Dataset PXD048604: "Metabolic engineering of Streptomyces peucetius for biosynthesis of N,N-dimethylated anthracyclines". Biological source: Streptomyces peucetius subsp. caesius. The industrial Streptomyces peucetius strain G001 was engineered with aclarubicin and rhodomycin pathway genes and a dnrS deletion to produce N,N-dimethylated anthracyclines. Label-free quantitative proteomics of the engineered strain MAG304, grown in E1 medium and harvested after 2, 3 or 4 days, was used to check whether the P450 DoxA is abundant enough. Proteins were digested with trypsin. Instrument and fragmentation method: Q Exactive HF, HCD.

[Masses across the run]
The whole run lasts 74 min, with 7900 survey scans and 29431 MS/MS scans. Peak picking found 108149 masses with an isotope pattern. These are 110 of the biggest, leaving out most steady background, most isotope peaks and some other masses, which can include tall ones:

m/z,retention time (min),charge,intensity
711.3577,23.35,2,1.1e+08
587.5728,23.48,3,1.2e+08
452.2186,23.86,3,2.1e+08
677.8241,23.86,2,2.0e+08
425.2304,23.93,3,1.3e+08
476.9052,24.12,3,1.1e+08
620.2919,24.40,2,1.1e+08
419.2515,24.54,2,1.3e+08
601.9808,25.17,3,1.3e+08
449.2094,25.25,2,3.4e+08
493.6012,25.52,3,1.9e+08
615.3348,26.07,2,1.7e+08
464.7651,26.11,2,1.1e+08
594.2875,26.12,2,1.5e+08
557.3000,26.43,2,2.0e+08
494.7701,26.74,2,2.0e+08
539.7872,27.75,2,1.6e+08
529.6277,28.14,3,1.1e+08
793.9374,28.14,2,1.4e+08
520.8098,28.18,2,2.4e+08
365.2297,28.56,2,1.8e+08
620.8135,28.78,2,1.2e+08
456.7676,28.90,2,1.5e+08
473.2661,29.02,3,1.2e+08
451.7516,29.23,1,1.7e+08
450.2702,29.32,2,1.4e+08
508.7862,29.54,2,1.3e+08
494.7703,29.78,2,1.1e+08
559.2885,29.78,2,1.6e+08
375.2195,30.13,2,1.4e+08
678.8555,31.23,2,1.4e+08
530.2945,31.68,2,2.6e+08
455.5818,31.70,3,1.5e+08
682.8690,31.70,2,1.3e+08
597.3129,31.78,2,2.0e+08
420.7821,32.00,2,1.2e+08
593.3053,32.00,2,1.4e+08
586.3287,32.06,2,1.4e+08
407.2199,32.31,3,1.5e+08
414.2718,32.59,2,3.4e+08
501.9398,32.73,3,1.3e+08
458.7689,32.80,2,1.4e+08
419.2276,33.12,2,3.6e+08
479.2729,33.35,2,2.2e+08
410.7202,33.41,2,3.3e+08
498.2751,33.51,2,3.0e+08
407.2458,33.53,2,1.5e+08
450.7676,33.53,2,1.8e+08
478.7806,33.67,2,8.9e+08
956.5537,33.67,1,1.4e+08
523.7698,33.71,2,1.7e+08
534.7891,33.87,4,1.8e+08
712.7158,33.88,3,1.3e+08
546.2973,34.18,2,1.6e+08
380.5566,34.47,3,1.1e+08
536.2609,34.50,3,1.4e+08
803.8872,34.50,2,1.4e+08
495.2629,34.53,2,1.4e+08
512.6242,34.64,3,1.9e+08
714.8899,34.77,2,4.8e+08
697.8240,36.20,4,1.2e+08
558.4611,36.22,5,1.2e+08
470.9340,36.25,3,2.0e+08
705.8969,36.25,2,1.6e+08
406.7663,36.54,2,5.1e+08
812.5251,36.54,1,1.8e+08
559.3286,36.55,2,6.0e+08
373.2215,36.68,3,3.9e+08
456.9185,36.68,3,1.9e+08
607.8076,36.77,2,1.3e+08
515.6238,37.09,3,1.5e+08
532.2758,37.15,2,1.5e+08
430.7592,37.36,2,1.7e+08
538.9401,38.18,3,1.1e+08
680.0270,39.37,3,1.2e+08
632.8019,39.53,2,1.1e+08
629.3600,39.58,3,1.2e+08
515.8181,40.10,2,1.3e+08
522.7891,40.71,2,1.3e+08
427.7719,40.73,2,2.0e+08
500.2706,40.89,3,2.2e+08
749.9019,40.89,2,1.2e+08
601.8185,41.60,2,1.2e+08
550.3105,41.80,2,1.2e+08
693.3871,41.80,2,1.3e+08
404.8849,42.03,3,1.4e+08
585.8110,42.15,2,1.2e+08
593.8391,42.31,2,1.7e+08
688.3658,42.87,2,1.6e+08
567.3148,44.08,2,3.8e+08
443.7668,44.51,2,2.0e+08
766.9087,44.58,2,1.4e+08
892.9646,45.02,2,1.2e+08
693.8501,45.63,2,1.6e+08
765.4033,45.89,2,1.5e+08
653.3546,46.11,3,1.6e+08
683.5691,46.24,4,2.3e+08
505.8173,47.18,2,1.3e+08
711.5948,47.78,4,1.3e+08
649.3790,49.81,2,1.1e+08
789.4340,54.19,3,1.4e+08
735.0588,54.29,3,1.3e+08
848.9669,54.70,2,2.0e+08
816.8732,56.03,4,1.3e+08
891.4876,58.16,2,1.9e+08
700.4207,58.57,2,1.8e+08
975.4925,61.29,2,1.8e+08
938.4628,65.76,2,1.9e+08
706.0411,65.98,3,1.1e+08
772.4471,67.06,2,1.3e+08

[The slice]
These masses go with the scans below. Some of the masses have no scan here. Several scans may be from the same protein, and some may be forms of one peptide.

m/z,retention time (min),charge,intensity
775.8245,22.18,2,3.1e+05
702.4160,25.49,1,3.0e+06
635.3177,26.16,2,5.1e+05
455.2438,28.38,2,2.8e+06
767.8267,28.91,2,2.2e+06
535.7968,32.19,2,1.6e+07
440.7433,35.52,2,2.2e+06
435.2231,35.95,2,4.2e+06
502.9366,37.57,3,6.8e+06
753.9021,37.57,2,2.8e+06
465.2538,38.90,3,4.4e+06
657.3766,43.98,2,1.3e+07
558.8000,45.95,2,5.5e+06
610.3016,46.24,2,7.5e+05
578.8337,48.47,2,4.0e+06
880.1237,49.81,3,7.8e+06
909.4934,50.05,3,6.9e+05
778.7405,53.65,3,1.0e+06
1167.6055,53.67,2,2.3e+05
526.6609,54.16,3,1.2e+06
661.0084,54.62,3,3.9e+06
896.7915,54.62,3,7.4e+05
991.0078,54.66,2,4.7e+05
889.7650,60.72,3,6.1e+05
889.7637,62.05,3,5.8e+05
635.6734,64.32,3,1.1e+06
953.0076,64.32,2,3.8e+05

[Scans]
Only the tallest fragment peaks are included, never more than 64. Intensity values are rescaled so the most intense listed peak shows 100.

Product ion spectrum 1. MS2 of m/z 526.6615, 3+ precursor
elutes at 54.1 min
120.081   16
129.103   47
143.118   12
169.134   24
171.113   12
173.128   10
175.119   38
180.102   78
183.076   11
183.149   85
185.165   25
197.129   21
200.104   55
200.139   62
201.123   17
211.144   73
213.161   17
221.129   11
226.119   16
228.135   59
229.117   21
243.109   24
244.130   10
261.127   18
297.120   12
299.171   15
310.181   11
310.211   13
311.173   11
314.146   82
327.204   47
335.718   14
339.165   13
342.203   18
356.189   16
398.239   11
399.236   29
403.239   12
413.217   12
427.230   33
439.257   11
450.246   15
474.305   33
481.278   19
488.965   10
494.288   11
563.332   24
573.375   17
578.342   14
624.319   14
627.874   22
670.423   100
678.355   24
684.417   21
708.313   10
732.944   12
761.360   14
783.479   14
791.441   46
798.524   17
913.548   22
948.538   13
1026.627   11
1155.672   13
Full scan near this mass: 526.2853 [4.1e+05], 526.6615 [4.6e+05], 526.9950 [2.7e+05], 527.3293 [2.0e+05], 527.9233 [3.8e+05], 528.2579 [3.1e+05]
Labelled peaks: y1 = 175.119; a2 = 183.149; b2 = 211.144; int(PLV) = 310.211; y6-NH3++ = 327.204; y6++ = 335.718; int(LVE) = 342.203; int(PLVE) = 439.257; y4 = 474.305; y13+++ = 488.965; y5 = 573.375; y10++ = 578.342; y11++ = 627.874; y6 = 670.423; y12++ = 684.417; y13++ = 732.944; y7 = 798.524; y8 = 913.548; y9 = 1026.627; y10 = 1155.672
Best hit: LPLVELDKPVSVLR
Confidence in the match: 99%
Source protein: Class I SAM-dependent RNA methyltransferase (OGH68_28060, A0ABY6IFI4)

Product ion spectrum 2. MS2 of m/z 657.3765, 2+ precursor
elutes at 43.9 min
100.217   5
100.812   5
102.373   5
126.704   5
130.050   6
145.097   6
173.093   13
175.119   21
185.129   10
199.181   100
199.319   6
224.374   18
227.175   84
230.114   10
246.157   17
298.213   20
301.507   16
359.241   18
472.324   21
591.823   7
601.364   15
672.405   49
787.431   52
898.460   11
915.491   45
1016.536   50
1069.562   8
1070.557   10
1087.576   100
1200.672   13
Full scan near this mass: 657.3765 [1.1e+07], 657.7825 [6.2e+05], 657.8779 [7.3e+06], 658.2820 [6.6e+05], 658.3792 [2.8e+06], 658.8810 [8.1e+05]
Labelled peaks: int(AT-CO) = 145.097; int(AT) = 173.093; y1 = 175.119; int(LA) = 185.129; a2 = 199.181; b2 = 227.175; int(TQ) = 230.114; y2 = 246.157; b3 = 298.213; y3 = 359.241; y4 = 472.324; y11-H2O++ = 591.823; y5 = 601.364; y6 = 672.405; y7 = 787.431; y8-NH3 = 898.460; y8 = 915.491; y9 = 1016.536; y10-H2O = 1069.562; y10-NH3 = 1070.557; y10 = 1087.576
Best hit: ILATQDAELLAR
Confidence in the match: 99%

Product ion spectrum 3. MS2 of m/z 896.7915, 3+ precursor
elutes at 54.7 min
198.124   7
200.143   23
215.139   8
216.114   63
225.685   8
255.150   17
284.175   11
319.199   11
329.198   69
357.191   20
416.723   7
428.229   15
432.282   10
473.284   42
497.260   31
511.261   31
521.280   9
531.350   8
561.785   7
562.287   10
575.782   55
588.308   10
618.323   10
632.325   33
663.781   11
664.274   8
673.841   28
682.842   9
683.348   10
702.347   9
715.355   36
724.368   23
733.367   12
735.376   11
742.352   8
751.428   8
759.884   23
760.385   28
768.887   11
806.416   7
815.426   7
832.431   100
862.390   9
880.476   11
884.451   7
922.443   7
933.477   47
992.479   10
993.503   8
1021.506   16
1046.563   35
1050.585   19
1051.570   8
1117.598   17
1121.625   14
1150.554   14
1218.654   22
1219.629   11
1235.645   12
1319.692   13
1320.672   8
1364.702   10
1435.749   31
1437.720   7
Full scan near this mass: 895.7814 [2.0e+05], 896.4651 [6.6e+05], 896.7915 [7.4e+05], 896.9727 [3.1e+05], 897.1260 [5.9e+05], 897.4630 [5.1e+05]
Labelled peaks: b9-H2O++ = 511.261; y5 = 521.280; b5-NH3 = 562.287; y12++ = 575.782; b14-NH3++ = 724.368; y7 = 735.376; b15-NH3++ = 759.884; b15-NH3++ iso1 = 760.385; y8 = 806.416; y10 = 992.479; b9-H2O = 1021.506; y12 = 1150.554
Best hit: LQLSHPAYEPLTGGASAADAVDAFAGR isolated at M+3
Confidence in the match: 40%
Alternative assignments: another sequence or form 60%

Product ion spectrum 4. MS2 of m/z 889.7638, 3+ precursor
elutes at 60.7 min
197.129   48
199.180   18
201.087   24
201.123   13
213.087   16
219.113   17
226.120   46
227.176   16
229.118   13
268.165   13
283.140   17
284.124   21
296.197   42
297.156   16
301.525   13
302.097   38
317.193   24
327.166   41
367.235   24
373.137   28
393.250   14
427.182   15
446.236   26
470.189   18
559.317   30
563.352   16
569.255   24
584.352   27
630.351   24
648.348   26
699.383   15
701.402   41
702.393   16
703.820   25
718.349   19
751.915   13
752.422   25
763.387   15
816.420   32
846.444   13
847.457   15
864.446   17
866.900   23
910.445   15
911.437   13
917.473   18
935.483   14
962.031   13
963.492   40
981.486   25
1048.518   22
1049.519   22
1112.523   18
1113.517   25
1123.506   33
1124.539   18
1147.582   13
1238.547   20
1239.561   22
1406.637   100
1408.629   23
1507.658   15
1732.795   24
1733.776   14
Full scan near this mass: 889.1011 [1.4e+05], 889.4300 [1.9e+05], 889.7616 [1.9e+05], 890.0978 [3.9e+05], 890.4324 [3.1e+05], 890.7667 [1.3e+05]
Labelled peaks: int(PV) = 197.129; int(EA) = 201.087; int(PQ) = 226.120; int(APV) = 268.165; int(PAD) = 284.124; int(VPV) = 296.197; int(APQ) = 297.156; b3 = 302.097; y3 = 317.193; int(PQT) = 327.166; int(PVVA) = 367.235; b4 = 373.137; int(PVPV) = 393.250; y4 = 446.236; b5 = 470.189; y5 = 559.317; int(PVPVVA) = 563.352; b6 = 569.255; y6 = 630.351; y7 = 701.402; y13++ = 703.820; y8 = 816.420; b9-H2O = 846.444; b9 = 864.446; y16++ = 866.900; b10-H2O = 917.473; b10 = 935.483; y9 = 963.492; y10 = 1123.506; y11 = 1238.547; y13 = 1406.637; y16 = 1732.795
Best hit: N(+0.98)GEAPVPVVAPQTPADC(+57.02)FDAALEAAR
Confidence in the match: 98%

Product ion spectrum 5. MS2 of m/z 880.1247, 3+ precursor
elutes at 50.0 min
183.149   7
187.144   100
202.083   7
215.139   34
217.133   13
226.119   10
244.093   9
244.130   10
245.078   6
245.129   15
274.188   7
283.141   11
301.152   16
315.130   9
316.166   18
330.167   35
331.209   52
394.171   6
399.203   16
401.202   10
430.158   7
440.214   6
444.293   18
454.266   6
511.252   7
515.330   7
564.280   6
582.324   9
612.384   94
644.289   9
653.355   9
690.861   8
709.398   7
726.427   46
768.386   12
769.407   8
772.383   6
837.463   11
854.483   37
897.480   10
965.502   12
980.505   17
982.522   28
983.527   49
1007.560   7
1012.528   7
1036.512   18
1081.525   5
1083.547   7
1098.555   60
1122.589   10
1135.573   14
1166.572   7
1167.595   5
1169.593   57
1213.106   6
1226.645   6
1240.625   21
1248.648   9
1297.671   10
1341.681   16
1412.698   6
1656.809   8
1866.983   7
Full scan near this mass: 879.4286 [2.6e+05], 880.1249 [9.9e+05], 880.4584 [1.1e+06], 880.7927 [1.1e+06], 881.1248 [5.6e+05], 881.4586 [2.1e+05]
Labelled peaks: a2 = 187.144; b2 = 215.139; int(PF-CO) = 217.133; int(DAG) = 244.093; int(DK) = 244.130; int(DE) = 245.078; int(PF) = 245.129; y2 = 274.188; int(NPA) = 283.141; int(DAGA) = 315.130; int(PFA) = 316.166; b3 = 330.167; y3 = 331.209; b4 = 401.202; b5-H2O = 440.214; y4 = 444.293; int(DKPL) = 454.266; b6-H2O = 511.252; y5 = 515.330; y6 = 612.384; b7 = 644.289; b14-H2O++ = 690.861; y7-NH3 = 709.398; y7 = 726.427; b8 = 772.383; y8-NH3 = 837.463; y8 = 854.483; b10-NH3 = 965.502; b10 = 982.522; y9 = 983.527; y10-NH3 = 1081.525; y10 = 1098.555; y11 = 1169.593; b12 = 1226.645; y12 = 1240.625; b13 = 1297.671; y13 = 1341.681; y18 = 1866.983
Best hit: TLDAGADKPLPFATAADEQNPALGVR
Confidence in the match: 99%

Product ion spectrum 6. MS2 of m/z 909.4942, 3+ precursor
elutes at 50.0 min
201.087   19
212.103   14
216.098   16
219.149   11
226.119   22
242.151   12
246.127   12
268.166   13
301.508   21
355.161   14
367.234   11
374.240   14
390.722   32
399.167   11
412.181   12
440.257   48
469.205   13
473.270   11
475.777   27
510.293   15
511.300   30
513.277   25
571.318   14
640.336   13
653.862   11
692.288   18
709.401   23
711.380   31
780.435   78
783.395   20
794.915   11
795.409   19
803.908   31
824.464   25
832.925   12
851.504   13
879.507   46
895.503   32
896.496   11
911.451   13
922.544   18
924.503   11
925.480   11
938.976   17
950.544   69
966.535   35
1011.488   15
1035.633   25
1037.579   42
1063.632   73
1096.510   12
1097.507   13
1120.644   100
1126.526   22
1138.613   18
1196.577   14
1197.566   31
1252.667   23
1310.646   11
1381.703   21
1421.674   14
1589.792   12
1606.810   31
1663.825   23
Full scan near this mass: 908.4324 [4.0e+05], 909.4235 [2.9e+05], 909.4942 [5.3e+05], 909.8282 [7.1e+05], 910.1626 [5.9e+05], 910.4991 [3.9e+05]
Labelled peaks: int(AE) = 201.087; int(GPG) = 212.103; int(NT) = 216.098; int(PGA) = 226.119; int(AVA) = 242.151; int(PVA) = 268.166; int(PGAE) = 355.161; int(PVAV) = 367.234; y4 = 374.240; b7++ = 390.722; b8++ = 440.257; int(PGAEN) = 469.205; b9++ = 475.777; y11-H2O++ = 510.293; y5 = 511.300; b4 = 513.277; y6 = 640.336; b6 = 709.401; y7 = 711.380; b7 = 780.435; b16++ = 794.915; y17-NH3++ = 795.409; y17++ = 803.908; y8 = 824.464; b8 = 879.507; y9 = 895.503; a9 = 922.544; b9 = 950.544; y10 = 966.535; a10 = 1035.633; y11 = 1037.579; b10 = 1063.632; b11 = 1120.644; y12 = 1138.613; y13 = 1252.667; y14 = 1381.703; y17-NH3 = 1589.792; y17 = 1606.810; y18 = 1663.825
Best hit: (+57.02)-RIGEPVAVALGPGAENTAAALAEHGAVK
Confidence in the match: 70%
Alternative assignments: another sequence or form 30%

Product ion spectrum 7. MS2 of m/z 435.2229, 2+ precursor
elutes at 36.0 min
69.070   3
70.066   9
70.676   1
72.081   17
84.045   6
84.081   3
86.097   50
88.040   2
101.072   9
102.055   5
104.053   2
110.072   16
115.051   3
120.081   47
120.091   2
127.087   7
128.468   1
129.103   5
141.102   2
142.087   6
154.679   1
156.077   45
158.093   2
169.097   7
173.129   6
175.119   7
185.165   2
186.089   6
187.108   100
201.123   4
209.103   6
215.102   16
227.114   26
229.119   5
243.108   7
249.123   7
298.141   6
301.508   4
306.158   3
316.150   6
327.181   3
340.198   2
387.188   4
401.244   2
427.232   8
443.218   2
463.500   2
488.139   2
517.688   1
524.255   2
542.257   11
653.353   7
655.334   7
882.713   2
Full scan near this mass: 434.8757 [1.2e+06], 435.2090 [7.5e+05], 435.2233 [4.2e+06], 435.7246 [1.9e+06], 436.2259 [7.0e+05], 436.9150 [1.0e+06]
Labelled peaks: imm. V = 72.081; imm. L/I = 86.097; a1 = 88.040; imm. H = 110.072; y1 = 156.077; int(SI-CO) = 173.129; a2 = 187.108; int(SI) = 201.123; y2-H2O = 209.103; b2 = 215.102; y2 = 227.114; int(ID) = 229.119; int(IDS-H2O) = 298.141; int(IDS) = 316.150; y3 = 340.198; int(DSIA) = 387.188; y4 = 427.232; b4 = 443.218; y5 = 542.257
Best hit: DVIDSIAH
Confidence in the match: 99%
Source protein: Porphobilinogen deaminase (hemC, A0ABY6I6J3)

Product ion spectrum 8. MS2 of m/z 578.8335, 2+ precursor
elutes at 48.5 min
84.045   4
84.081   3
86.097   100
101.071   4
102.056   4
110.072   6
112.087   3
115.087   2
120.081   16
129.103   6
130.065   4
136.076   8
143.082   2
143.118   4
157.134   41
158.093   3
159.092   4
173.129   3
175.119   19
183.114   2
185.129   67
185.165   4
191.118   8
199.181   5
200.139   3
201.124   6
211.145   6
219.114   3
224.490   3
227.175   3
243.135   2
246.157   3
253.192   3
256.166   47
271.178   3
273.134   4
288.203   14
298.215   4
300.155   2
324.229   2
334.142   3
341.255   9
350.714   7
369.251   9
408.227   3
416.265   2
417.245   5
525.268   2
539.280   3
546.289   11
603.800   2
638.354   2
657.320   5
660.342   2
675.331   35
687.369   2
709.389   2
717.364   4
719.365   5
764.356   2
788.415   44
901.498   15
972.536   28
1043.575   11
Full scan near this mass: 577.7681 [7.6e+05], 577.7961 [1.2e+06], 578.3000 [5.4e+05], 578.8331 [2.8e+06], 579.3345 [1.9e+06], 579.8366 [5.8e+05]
Labelled peaks: imm. E-H2O = 84.045; imm. L/I = 86.097; imm. E = 102.056; imm. R-NH3 = 112.087; int(AA-CO) = 115.087; int(AA) = 143.082; a2 = 157.134; y1-NH3 = 158.093; y1 = 175.119; b2 = 185.129; int(LI-CO) = 199.181; int(LI) = 227.175; int(IE) = 243.135; b3 = 256.166; y2-NH3 = 271.178; y2 = 288.203; int(ALI) = 298.215; a4 = 341.255; b4 = 369.251; y3 = 417.245; y4 = 546.289; y5-H2O = 657.320; y5 = 675.331; y6 = 788.415; y7 = 901.498; y8 = 972.536; y9 = 1043.575
Best hit: IAALIEEELR
Confidence in the match: 99%

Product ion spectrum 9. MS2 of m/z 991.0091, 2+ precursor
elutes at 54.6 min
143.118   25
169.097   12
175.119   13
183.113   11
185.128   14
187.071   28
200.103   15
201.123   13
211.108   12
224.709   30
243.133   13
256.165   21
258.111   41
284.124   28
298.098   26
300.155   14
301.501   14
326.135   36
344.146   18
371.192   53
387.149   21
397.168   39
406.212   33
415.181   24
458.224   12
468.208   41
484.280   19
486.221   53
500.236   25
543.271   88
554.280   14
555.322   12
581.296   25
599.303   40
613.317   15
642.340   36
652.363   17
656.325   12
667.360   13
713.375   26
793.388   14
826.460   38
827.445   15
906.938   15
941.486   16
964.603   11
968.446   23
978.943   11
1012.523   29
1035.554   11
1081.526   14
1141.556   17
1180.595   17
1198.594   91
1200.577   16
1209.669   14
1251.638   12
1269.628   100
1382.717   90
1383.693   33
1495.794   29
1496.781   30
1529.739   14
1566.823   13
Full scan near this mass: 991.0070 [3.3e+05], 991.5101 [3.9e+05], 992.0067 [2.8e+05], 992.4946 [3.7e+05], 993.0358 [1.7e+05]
Labelled peaks: int(AL) = 185.128; int(DA) = 187.071; a2 = 201.123; b2-H2O = 211.108; int(AAL) = 256.165; int(DAA) = 258.111; int(HC(+57.02)) = 298.098; int(ADL) = 300.155; b3-H2O = 326.135; b3 = 344.146; int(DAAL) = 371.192; b4-H2O = 397.168; y3 = 406.212; b4 = 415.181; a5 = 458.224; b5-H2O = 468.208; b5 = 486.221; y4 = 543.271; b6-H2O = 581.296; b6 = 599.303; y5 = 642.340; y6 = 713.375; y7 = 826.460; y8 = 941.486; y9 = 1012.523; y10 = 1141.556; y11 = 1198.594; y12 = 1269.628; y13 = 1382.717; y14 = 1495.794; y15 = 1566.823
Best hit: EVDAALLAGEADLAVHC(+57.02)VK
Confidence in the match: 99%
Source protein: Porphobilinogen deaminase (hemC, A0ABY6I6J3)

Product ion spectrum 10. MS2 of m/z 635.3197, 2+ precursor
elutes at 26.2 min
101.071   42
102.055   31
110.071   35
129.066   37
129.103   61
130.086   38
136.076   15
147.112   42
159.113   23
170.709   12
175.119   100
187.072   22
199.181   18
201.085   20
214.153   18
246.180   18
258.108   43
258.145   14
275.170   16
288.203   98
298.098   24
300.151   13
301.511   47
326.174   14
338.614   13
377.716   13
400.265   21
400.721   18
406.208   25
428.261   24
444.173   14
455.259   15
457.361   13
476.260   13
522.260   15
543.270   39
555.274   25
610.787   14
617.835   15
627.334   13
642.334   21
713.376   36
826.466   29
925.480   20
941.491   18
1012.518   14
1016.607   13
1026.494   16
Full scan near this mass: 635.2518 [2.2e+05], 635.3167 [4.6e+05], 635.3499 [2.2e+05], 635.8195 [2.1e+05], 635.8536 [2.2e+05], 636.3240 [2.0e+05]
Relative to scan 9, this peptide measures about 711.38 Da lighter. Recurring here: that scan's y3, y4, y5, y6, y7, y8 and y9.
Labelled peaks: a2 = 101.071; imm. E = 102.055; imm. H = 110.071; b2 = 129.066; y1-H2O = 129.103; y1-NH3 = 130.086; y1 = 147.112; y2 = 246.180; b3 = 258.108; y3 = 406.208; b5 = 444.173; y4 = 543.270; y5 = 642.334; y6 = 713.376; y7 = 826.466; y8 = 941.491; y9 = 1012.518
Best hit: AGEADLAVHC(+57.02)VK
Confidence in the match: 99%
Source protein: Porphobilinogen deaminase (hemC, A0ABY6I6J3)

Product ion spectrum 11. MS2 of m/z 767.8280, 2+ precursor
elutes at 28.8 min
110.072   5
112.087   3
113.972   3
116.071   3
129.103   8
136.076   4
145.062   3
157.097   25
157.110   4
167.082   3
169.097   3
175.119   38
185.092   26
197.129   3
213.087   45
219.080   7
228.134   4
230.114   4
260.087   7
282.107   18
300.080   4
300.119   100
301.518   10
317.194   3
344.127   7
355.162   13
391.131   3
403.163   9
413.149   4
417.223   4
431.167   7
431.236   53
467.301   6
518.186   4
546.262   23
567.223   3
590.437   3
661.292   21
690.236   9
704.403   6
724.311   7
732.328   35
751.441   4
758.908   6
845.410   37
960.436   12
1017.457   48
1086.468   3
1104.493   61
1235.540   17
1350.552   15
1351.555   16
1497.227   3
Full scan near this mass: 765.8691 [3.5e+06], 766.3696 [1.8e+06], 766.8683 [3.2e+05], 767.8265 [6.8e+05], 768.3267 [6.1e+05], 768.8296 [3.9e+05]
Labelled peaks: imm. R-NH3 = 112.087; int(SG) = 145.062; a2 = 157.097; y1-H2O = 157.110; b2-H2O = 167.082; y1 = 175.119; b2 = 185.092; int(PD) = 213.087; int(MS) = 219.080; int(SGD) = 260.087; b3-H2O = 282.107; b3 = 300.119; y3 = 317.194; int(PDM) = 344.127; int(DMSG) = 391.131; b4-H2O = 413.149; y5 = 431.236; b5 = 518.186; y6 = 546.262; y7 = 661.292; b7 = 690.236; y15++ = 724.311; y8 = 732.328; y9 = 845.410; y10 = 960.436; y11 = 1017.457; y12-H2O = 1086.468; y12 = 1104.493; y13 = 1235.540; y14 = 1350.552; y14 iso1 = 1351.555
Best hit: SPDMSGDLADDGGAAR
Confidence in the match: 99%

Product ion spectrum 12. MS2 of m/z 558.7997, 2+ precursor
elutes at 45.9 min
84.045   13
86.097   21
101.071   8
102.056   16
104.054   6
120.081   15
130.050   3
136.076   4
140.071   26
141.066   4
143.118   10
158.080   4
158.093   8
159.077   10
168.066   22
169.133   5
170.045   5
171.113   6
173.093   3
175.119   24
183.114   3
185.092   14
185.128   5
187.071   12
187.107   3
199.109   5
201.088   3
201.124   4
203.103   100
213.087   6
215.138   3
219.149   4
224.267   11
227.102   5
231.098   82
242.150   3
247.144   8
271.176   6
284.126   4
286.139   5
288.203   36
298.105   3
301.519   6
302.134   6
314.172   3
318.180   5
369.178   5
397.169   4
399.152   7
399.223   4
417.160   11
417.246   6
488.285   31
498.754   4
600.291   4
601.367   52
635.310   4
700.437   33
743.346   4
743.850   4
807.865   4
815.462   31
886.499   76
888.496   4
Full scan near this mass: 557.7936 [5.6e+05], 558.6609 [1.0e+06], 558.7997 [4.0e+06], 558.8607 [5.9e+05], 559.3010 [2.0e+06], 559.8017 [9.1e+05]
Labelled peaks: imm. E-H2O = 84.045; imm. L/I = 86.097; imm. E = 102.056; y1-NH3 = 158.093; int(AD-CO) = 159.077; int(EA-CO) = 173.093; y1 = 175.119; int(LA) = 185.128; int(AD) = 187.071; int(EA) = 201.088; a2 = 203.103; b2-H2O = 213.087; b2 = 231.098; y2-NH3 = 271.176; b3-H2O = 284.126; int(ADV) = 286.139; y2 = 288.203; b3 = 302.134; int(LAE) = 314.172; b4-H2O = 399.152; int(ADVL) = 399.223; b4 = 417.160; y3 = 417.246; y4 = 488.285; y5 = 601.367; y6 = 700.437; y7 = 815.462; y8 = 886.499
Best hit: TEADVLAELR
Confidence in the match: 99%

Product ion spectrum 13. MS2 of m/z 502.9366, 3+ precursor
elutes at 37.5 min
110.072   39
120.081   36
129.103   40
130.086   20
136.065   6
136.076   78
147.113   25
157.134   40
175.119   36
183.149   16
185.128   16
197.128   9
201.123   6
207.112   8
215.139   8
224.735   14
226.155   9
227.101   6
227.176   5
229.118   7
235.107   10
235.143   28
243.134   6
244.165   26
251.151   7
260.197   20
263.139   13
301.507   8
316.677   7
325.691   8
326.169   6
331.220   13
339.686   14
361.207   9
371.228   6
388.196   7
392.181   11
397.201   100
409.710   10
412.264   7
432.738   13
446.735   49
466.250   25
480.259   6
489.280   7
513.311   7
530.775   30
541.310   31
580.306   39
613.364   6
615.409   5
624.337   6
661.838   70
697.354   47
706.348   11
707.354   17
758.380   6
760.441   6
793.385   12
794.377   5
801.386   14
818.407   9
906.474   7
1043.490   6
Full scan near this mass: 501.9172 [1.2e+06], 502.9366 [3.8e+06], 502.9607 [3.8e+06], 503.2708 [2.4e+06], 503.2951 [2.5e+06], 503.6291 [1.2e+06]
Labelled peaks: imm. Y = 136.076; a2 = 157.134; y1 = 175.119; b2 = 185.128; y5++ = 316.677; y2 = 331.220; int(YVE) = 392.181; y7++ = 409.710; y8++ = 466.250; y9++ = 530.775; y10++ = 580.306; y11++ = 661.838; y12++ = 697.354; y7-NH3 = 801.386; y7 = 818.407
Best hit: LAYVEIGEATERR
Confidence in the match: 99%

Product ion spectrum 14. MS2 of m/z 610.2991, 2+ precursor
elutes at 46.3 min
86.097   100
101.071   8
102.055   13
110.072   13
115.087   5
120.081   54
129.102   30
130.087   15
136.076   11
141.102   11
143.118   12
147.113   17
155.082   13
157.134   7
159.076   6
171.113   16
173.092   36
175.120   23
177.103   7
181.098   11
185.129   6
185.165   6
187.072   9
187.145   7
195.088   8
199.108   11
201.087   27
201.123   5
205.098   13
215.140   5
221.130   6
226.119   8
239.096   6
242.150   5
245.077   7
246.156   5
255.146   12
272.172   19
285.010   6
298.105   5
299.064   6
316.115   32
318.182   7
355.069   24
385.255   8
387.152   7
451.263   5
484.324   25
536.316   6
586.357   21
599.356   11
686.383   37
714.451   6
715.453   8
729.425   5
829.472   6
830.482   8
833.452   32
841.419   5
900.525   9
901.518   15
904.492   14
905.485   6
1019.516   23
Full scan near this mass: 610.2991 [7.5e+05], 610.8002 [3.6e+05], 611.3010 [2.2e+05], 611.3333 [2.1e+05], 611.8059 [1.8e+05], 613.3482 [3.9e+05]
Labelled peaks: imm. L/I = 86.097; imm. E = 102.055; imm. F = 120.081; int(DA-CO) = 159.076; a2 = 173.092; y1 = 175.120; int(DA) = 187.072; b2 = 201.087; int(ED) = 245.077; y2-NH3 = 255.146; y2 = 272.172; b3-H2O = 298.105; b3 = 316.115; y3 = 385.255; b4 = 387.152; y4 = 484.324; y5 = 599.356; y6 = 686.383; y7 = 833.452; y8 = 904.492; y9 = 1019.516
Best hit: AEDAFSDVLPR
Confidence in the match: 90%

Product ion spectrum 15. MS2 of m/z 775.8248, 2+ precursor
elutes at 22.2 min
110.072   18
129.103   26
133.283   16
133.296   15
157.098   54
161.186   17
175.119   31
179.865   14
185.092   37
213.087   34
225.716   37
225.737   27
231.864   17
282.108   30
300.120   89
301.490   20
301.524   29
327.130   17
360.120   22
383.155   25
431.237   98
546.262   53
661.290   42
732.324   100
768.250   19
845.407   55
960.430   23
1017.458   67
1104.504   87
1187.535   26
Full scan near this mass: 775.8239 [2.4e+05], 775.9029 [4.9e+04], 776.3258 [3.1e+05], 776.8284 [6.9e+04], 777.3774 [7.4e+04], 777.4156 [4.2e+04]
Against scan 11, this peptide measures about 15.99 Da heavier. The peaks in common include scan 11's y5, y6, y7, y8, y9, y10, y11 and y12.
Labelled peaks: a2 = 157.098; y1 = 175.119; b2 = 185.092; int(PD) = 213.087; b3-H2O = 282.108; b3 = 300.120; int(PDM(+15.99)) = 360.120; b4-CH4SO = 383.155; y5 = 431.237; y6 = 546.262; y7 = 661.290; y8 = 732.324; y9 = 845.407; y10 = 960.430; y11 = 1017.458; y12 = 1104.504; y13-CH4SO = 1187.535
Best hit: SPDM(+15.99)SGDLADDGGAAR
Confidence in the match: 99%

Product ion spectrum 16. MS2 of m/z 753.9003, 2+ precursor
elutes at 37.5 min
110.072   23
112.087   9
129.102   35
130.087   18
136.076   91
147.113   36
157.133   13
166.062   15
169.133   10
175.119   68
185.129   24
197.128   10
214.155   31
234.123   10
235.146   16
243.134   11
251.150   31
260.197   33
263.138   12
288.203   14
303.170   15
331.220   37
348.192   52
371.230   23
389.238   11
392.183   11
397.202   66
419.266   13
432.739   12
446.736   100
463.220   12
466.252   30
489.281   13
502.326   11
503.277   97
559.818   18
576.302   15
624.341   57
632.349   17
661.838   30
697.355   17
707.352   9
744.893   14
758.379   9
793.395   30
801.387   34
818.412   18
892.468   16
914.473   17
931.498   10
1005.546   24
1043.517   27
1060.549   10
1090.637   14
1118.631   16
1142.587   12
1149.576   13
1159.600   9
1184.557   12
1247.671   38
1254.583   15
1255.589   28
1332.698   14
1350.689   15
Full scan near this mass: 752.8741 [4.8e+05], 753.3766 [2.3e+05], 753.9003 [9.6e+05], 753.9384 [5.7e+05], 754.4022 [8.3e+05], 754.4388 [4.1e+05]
The same neutral mass as scan 13, at another charge and at about the same time. Recurring here: that scan's b2, y1, y2, y7, y8++, y11++ and y12++.
Labelled peaks: imm. R-NH3 = 112.087; imm. Y = 136.076; a2 = 157.133; y1 = 175.119; b2 = 185.129; y2 = 331.220; b3 = 348.192; int(YVE) = 392.183; int(AYVE) = 463.220; y8++ = 466.252; b5 = 576.302; y5 = 632.349; y11++ = 661.838; y12++ = 697.355; precursor-H2O++ = 744.893; y7-NH3 = 801.387; y7 = 818.412; y8-NH3 = 914.473; y8 = 931.498; y9-NH3 = 1043.517; y9 = 1060.549; y10-NH3 = 1142.587; y10 = 1159.600
Best hit: LAYVEIGEATERR
Confidence in the match: 99%
Probable co-eluting peptide: RVVGEHDVLIEIK [z=2] - y1 = 147.113; y2 = 260.197; y3 = 389.238; y4 = 502.326; b7 = 793.395; b8 = 892.468; b9 = 1005.546; b10 = 1118.631; b11 = 1247.671

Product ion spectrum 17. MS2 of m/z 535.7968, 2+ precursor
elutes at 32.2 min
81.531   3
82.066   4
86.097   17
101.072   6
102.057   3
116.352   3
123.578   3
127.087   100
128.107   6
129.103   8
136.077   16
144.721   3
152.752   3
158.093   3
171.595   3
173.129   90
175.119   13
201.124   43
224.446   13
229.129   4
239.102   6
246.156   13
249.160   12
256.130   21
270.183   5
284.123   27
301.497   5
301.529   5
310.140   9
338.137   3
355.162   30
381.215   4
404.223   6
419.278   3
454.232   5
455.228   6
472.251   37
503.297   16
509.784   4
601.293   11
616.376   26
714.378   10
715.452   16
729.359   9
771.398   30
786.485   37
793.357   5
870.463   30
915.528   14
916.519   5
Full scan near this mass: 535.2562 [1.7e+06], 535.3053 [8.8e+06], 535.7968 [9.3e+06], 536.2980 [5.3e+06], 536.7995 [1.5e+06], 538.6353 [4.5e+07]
Labelled peaks: imm. L/I = 86.097; y1-NH3 = 158.093; a2 = 173.129; y1 = 175.119; b2 = 201.124; y2-NH3 = 229.129; y2 = 246.156; int(VGL) = 270.183; y4-NH3 = 455.228; y4 = 472.251; y5 = 601.293; y6 = 714.378; y7 = 771.398; y8 = 870.463
Best hit: TVVGLEPEAR
Confidence in the match: 99%
Probable co-eluting peptide: DPAAVSALIGR [z=2] - b3 = 284.123; b4 = 355.162; b5 = 454.232; y6 = 616.376; y8 = 786.485

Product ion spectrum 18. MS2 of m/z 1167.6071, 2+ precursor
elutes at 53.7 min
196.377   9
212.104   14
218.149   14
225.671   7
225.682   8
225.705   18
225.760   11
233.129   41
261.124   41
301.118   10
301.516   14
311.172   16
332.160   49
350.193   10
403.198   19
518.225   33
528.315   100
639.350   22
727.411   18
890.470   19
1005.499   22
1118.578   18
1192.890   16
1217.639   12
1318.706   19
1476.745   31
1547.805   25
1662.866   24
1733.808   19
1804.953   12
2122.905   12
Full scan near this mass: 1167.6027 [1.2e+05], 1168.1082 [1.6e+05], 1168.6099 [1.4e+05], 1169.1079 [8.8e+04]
Labelled peaks: int(PN) = 212.104; y2 = 218.149; int(PY-CO) = 233.129; int(PY) = 261.124; int(PNV) = 311.172; int(PYA) = 332.160; int(PYAA) = 403.198; int(PYAAD) = 518.225; y5 = 528.315; y6-NH3 = 639.350; y7 = 727.411; y8 = 890.470; y9 = 1005.499; y10 = 1118.578; y11 = 1217.639; y12 = 1318.706; y14 = 1476.745; y15 = 1547.805; y16 = 1662.866
Best hit: LGVPYAADAGTTVIDYAQPNVAK
Confidence in the match: 99%

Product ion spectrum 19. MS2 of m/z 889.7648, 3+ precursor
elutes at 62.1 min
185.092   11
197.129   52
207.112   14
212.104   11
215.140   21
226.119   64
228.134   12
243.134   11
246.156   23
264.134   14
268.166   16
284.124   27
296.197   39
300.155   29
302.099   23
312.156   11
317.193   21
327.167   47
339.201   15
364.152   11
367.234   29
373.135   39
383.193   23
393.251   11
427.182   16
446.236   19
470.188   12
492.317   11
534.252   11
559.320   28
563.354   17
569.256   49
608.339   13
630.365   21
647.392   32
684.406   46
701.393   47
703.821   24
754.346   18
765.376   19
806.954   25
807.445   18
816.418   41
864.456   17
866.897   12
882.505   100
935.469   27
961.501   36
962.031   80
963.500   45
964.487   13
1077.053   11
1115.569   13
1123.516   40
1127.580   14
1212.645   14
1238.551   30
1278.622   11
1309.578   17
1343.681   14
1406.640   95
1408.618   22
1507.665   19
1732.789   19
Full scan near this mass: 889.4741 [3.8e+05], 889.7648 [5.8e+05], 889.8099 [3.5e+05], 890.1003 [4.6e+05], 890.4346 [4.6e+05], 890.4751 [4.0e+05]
The same precursor as scan 4. Recurring here: scan 4's y8, y9, y10, y11, y13, y13++, y16 and y16++.
Labelled peaks: int(PV) = 197.129; int(LE-CO) = 215.140; int(PQ) = 226.119; int(LE) = 243.134; y2 = 246.156; int(APV) = 268.166; int(PAD) = 284.124; int(VPV) = 296.197; b3 = 302.099; y3 = 317.193; int(PQT) = 327.167; int(PVVA) = 367.234; b4 = 373.135; int(PVPV) = 393.251; y4 = 446.236; b5 = 470.188; int(PVPVV) = 492.317; y5 = 559.320; int(PVPVVA) = 563.354; b6 = 569.256; y6 = 630.365; y7 = 701.393; y13++ = 703.821; y14++ = 754.346; b8 = 765.376; y8 = 816.418; b9 = 864.456; y16++ = 866.897; b10 = 935.469; y9 = 963.500; y10 = 1123.516; y11 = 1238.551; y12 = 1309.578; y13 = 1406.640; y14 = 1507.665; y16 = 1732.789
Best hit: N(+0.98)GEAPVPVVAPQTPADC(+57.02)FDAALEAAR
Confidence in the match: 90%

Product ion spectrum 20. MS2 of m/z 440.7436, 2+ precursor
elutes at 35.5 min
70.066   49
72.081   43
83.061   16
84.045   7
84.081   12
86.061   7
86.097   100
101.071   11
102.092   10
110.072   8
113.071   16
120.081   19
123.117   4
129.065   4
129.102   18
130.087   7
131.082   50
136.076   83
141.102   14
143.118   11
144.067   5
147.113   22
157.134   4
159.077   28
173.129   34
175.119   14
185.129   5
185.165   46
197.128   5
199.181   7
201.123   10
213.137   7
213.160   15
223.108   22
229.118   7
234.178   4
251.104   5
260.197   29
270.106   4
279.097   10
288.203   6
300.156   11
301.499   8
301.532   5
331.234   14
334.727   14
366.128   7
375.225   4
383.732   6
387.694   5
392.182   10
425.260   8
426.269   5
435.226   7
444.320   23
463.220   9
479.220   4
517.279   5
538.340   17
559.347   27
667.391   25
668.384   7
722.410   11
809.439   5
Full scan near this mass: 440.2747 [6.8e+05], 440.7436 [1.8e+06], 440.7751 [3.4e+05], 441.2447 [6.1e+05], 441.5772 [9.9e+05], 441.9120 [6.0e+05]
Labelled peaks: imm. K-NH3 = 84.081; imm. L/I = 86.097; y1-H2O = 129.102; y1-NH3 = 130.087; a2 = 131.082; imm. Y = 136.076; y1 = 147.113; b2 = 159.077; y2 = 260.197; int(DLA) = 300.156; y3 = 331.234; int(SYD) = 366.128; int(YDL) = 392.182; y4 = 444.320; int(YDLA) = 463.220; y5 = 559.347; y6 = 722.410; y7 = 809.439
Best hit: ASYDLALK
Confidence in the match: 99%

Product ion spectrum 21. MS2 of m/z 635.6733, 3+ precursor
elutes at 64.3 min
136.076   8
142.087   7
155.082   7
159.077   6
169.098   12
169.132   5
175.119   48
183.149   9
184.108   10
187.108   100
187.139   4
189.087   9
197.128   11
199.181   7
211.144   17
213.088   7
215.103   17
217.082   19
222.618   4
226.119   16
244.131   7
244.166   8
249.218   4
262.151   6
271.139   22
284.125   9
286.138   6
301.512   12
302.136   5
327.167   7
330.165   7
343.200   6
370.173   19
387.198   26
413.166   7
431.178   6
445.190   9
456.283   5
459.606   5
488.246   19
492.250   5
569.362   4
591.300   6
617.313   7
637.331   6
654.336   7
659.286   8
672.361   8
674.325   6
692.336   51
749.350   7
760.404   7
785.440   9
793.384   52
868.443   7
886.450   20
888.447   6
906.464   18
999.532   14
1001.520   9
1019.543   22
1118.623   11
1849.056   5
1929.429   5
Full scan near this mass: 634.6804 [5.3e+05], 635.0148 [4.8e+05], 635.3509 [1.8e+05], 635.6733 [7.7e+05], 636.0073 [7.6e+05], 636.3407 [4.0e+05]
Labelled peaks: int(TG) = 159.077; y1 = 175.119; a2 = 187.108; int(SE-CO) = 189.087; int(PD) = 213.088; b2 = 215.103; int(SE) = 217.082; int(DK) = 244.131; b3-H2O = 284.125; b3 = 302.136; int(SEL) = 330.165; int(DKV) = 343.200; y3-NH3 = 370.173; y3 = 387.198; b4-H2O = 413.166; b4 = 431.178; int(SELD) = 445.190; int(LDKV) = 456.283; y4 = 488.246; y5-H2O = 617.313; b6 = 659.286; y12-H2O++ = 672.361; y6-H2O = 674.325; y6 = 692.336; y7 = 793.384; b8-H2O = 868.443; b8 = 886.450; y8-H2O = 888.447; y8 = 906.464; b9 = 999.532; y9 = 1019.543; y10 = 1118.623
Best hit: DVSELDKVLLTGFTPDR
Confidence in the match: 99%

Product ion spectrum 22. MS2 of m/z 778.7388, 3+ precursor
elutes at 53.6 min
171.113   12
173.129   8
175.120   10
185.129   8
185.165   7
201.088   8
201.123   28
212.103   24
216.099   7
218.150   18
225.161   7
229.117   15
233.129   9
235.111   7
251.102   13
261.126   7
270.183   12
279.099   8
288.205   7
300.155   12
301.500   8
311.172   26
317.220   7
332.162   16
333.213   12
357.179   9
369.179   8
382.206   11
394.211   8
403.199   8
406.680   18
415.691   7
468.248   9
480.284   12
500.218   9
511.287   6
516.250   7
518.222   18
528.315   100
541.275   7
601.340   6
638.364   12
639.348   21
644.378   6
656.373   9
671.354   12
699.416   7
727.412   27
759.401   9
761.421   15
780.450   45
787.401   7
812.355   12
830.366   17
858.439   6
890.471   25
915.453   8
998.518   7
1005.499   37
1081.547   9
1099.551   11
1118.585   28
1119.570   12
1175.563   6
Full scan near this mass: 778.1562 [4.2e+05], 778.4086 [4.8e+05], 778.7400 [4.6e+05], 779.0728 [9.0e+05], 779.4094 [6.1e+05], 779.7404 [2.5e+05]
Same neutral mass as scan 18, at another charge and at about the same time. Recurring here: that scan's y2, y5, y7, y8, y9 and y10.
Labelled peaks: b2 = 171.113; y2-NH3 = 201.123; int(PN) = 212.103; y2 = 218.150; int(ID) = 229.117; int(PY-CO) = 233.129; int(DY-CO) = 251.102; int(PY) = 261.126; b3 = 270.183; int(DY) = 279.099; int(PNV) = 311.172; y3 = 317.220; int(PYA) = 332.162; int(PYAA) = 403.199; y5-NH3 = 511.287; int(PYAAD) = 518.222; y5 = 528.315; b6 = 601.340; y6-NH3 = 639.348; y6 = 656.373; y7 = 727.412; a8 = 759.401; b8 = 787.401; b9 = 858.439; y8 = 890.471; b10 = 915.453; y9 = 1005.499; b12-H2O = 1099.551; y10 = 1118.585
Best hit: LGVPYAADAGTTVIDYAQPNVAK
Confidence in the match: 99%

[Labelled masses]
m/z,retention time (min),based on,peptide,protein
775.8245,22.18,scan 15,SPDM(+15.99)SGDLADDGGAAR,-
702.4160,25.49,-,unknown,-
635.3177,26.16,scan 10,AGEADLAVHC(+57.02)VK,hemC
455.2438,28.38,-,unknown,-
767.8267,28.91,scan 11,SPDMSGDLADDGGAAR,-
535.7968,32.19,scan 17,TVVGLEPEAR,-
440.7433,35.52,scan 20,ASYDLALK,-
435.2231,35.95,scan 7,DVIDSIAH,hemC
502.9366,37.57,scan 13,LAYVEIGEATERR,-
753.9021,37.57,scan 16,LAYVEIGEATERR,-
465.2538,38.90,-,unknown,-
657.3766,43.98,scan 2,ILATQDAELLAR,-
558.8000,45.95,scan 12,TEADVLAELR,-
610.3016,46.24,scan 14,AEDAFSDVLPR,-
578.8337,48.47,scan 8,IAALIEEELR,-
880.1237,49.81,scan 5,TLDAGADKPLPFATAADEQNPALGVR,-
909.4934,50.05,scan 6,(+57.02)-RIGEPVAVALGPGAENTAAALAEHGAVK (uncertain),-
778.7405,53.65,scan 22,LGVPYAADAGTTVIDYAQPNVAK,-
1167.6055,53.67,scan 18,LGVPYAADAGTTVIDYAQPNVAK,-
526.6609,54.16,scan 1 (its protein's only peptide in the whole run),LPLVELDKPVSVLR,Class I SAM-dependent RNA methyltransferase (A0ABY6IFI4) (rests on one peptide)
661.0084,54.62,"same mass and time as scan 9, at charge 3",EVDAALLAGEADLAVHC(+57.02)VK,hemC
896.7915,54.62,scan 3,LQLSHPAYEPLTGGASAADAVDAFAGR isolated at M+3 (only a guess),-
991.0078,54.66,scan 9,EVDAALLAGEADLAVHC(+57.02)VK,hemC
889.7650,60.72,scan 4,N(+0.98)GEAPVPVVAPQTPADC(+57.02)FDAALEAAR,-
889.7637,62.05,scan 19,N(+0.98)GEAPVPVVAPQTPADC(+57.02)FDAALEAAR,-
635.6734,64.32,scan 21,DVSELDKVLLTGFTPDR,-
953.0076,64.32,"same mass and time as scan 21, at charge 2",DVSELDKVLLTGFTPDR,-

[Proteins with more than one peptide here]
- Scans 7, 9 and 10: 3 peptides of Porphobilinogen deaminase (hemC, A0ABY6I6J3). These scans cover residues 64-82 and 303-310 of its 310 residues.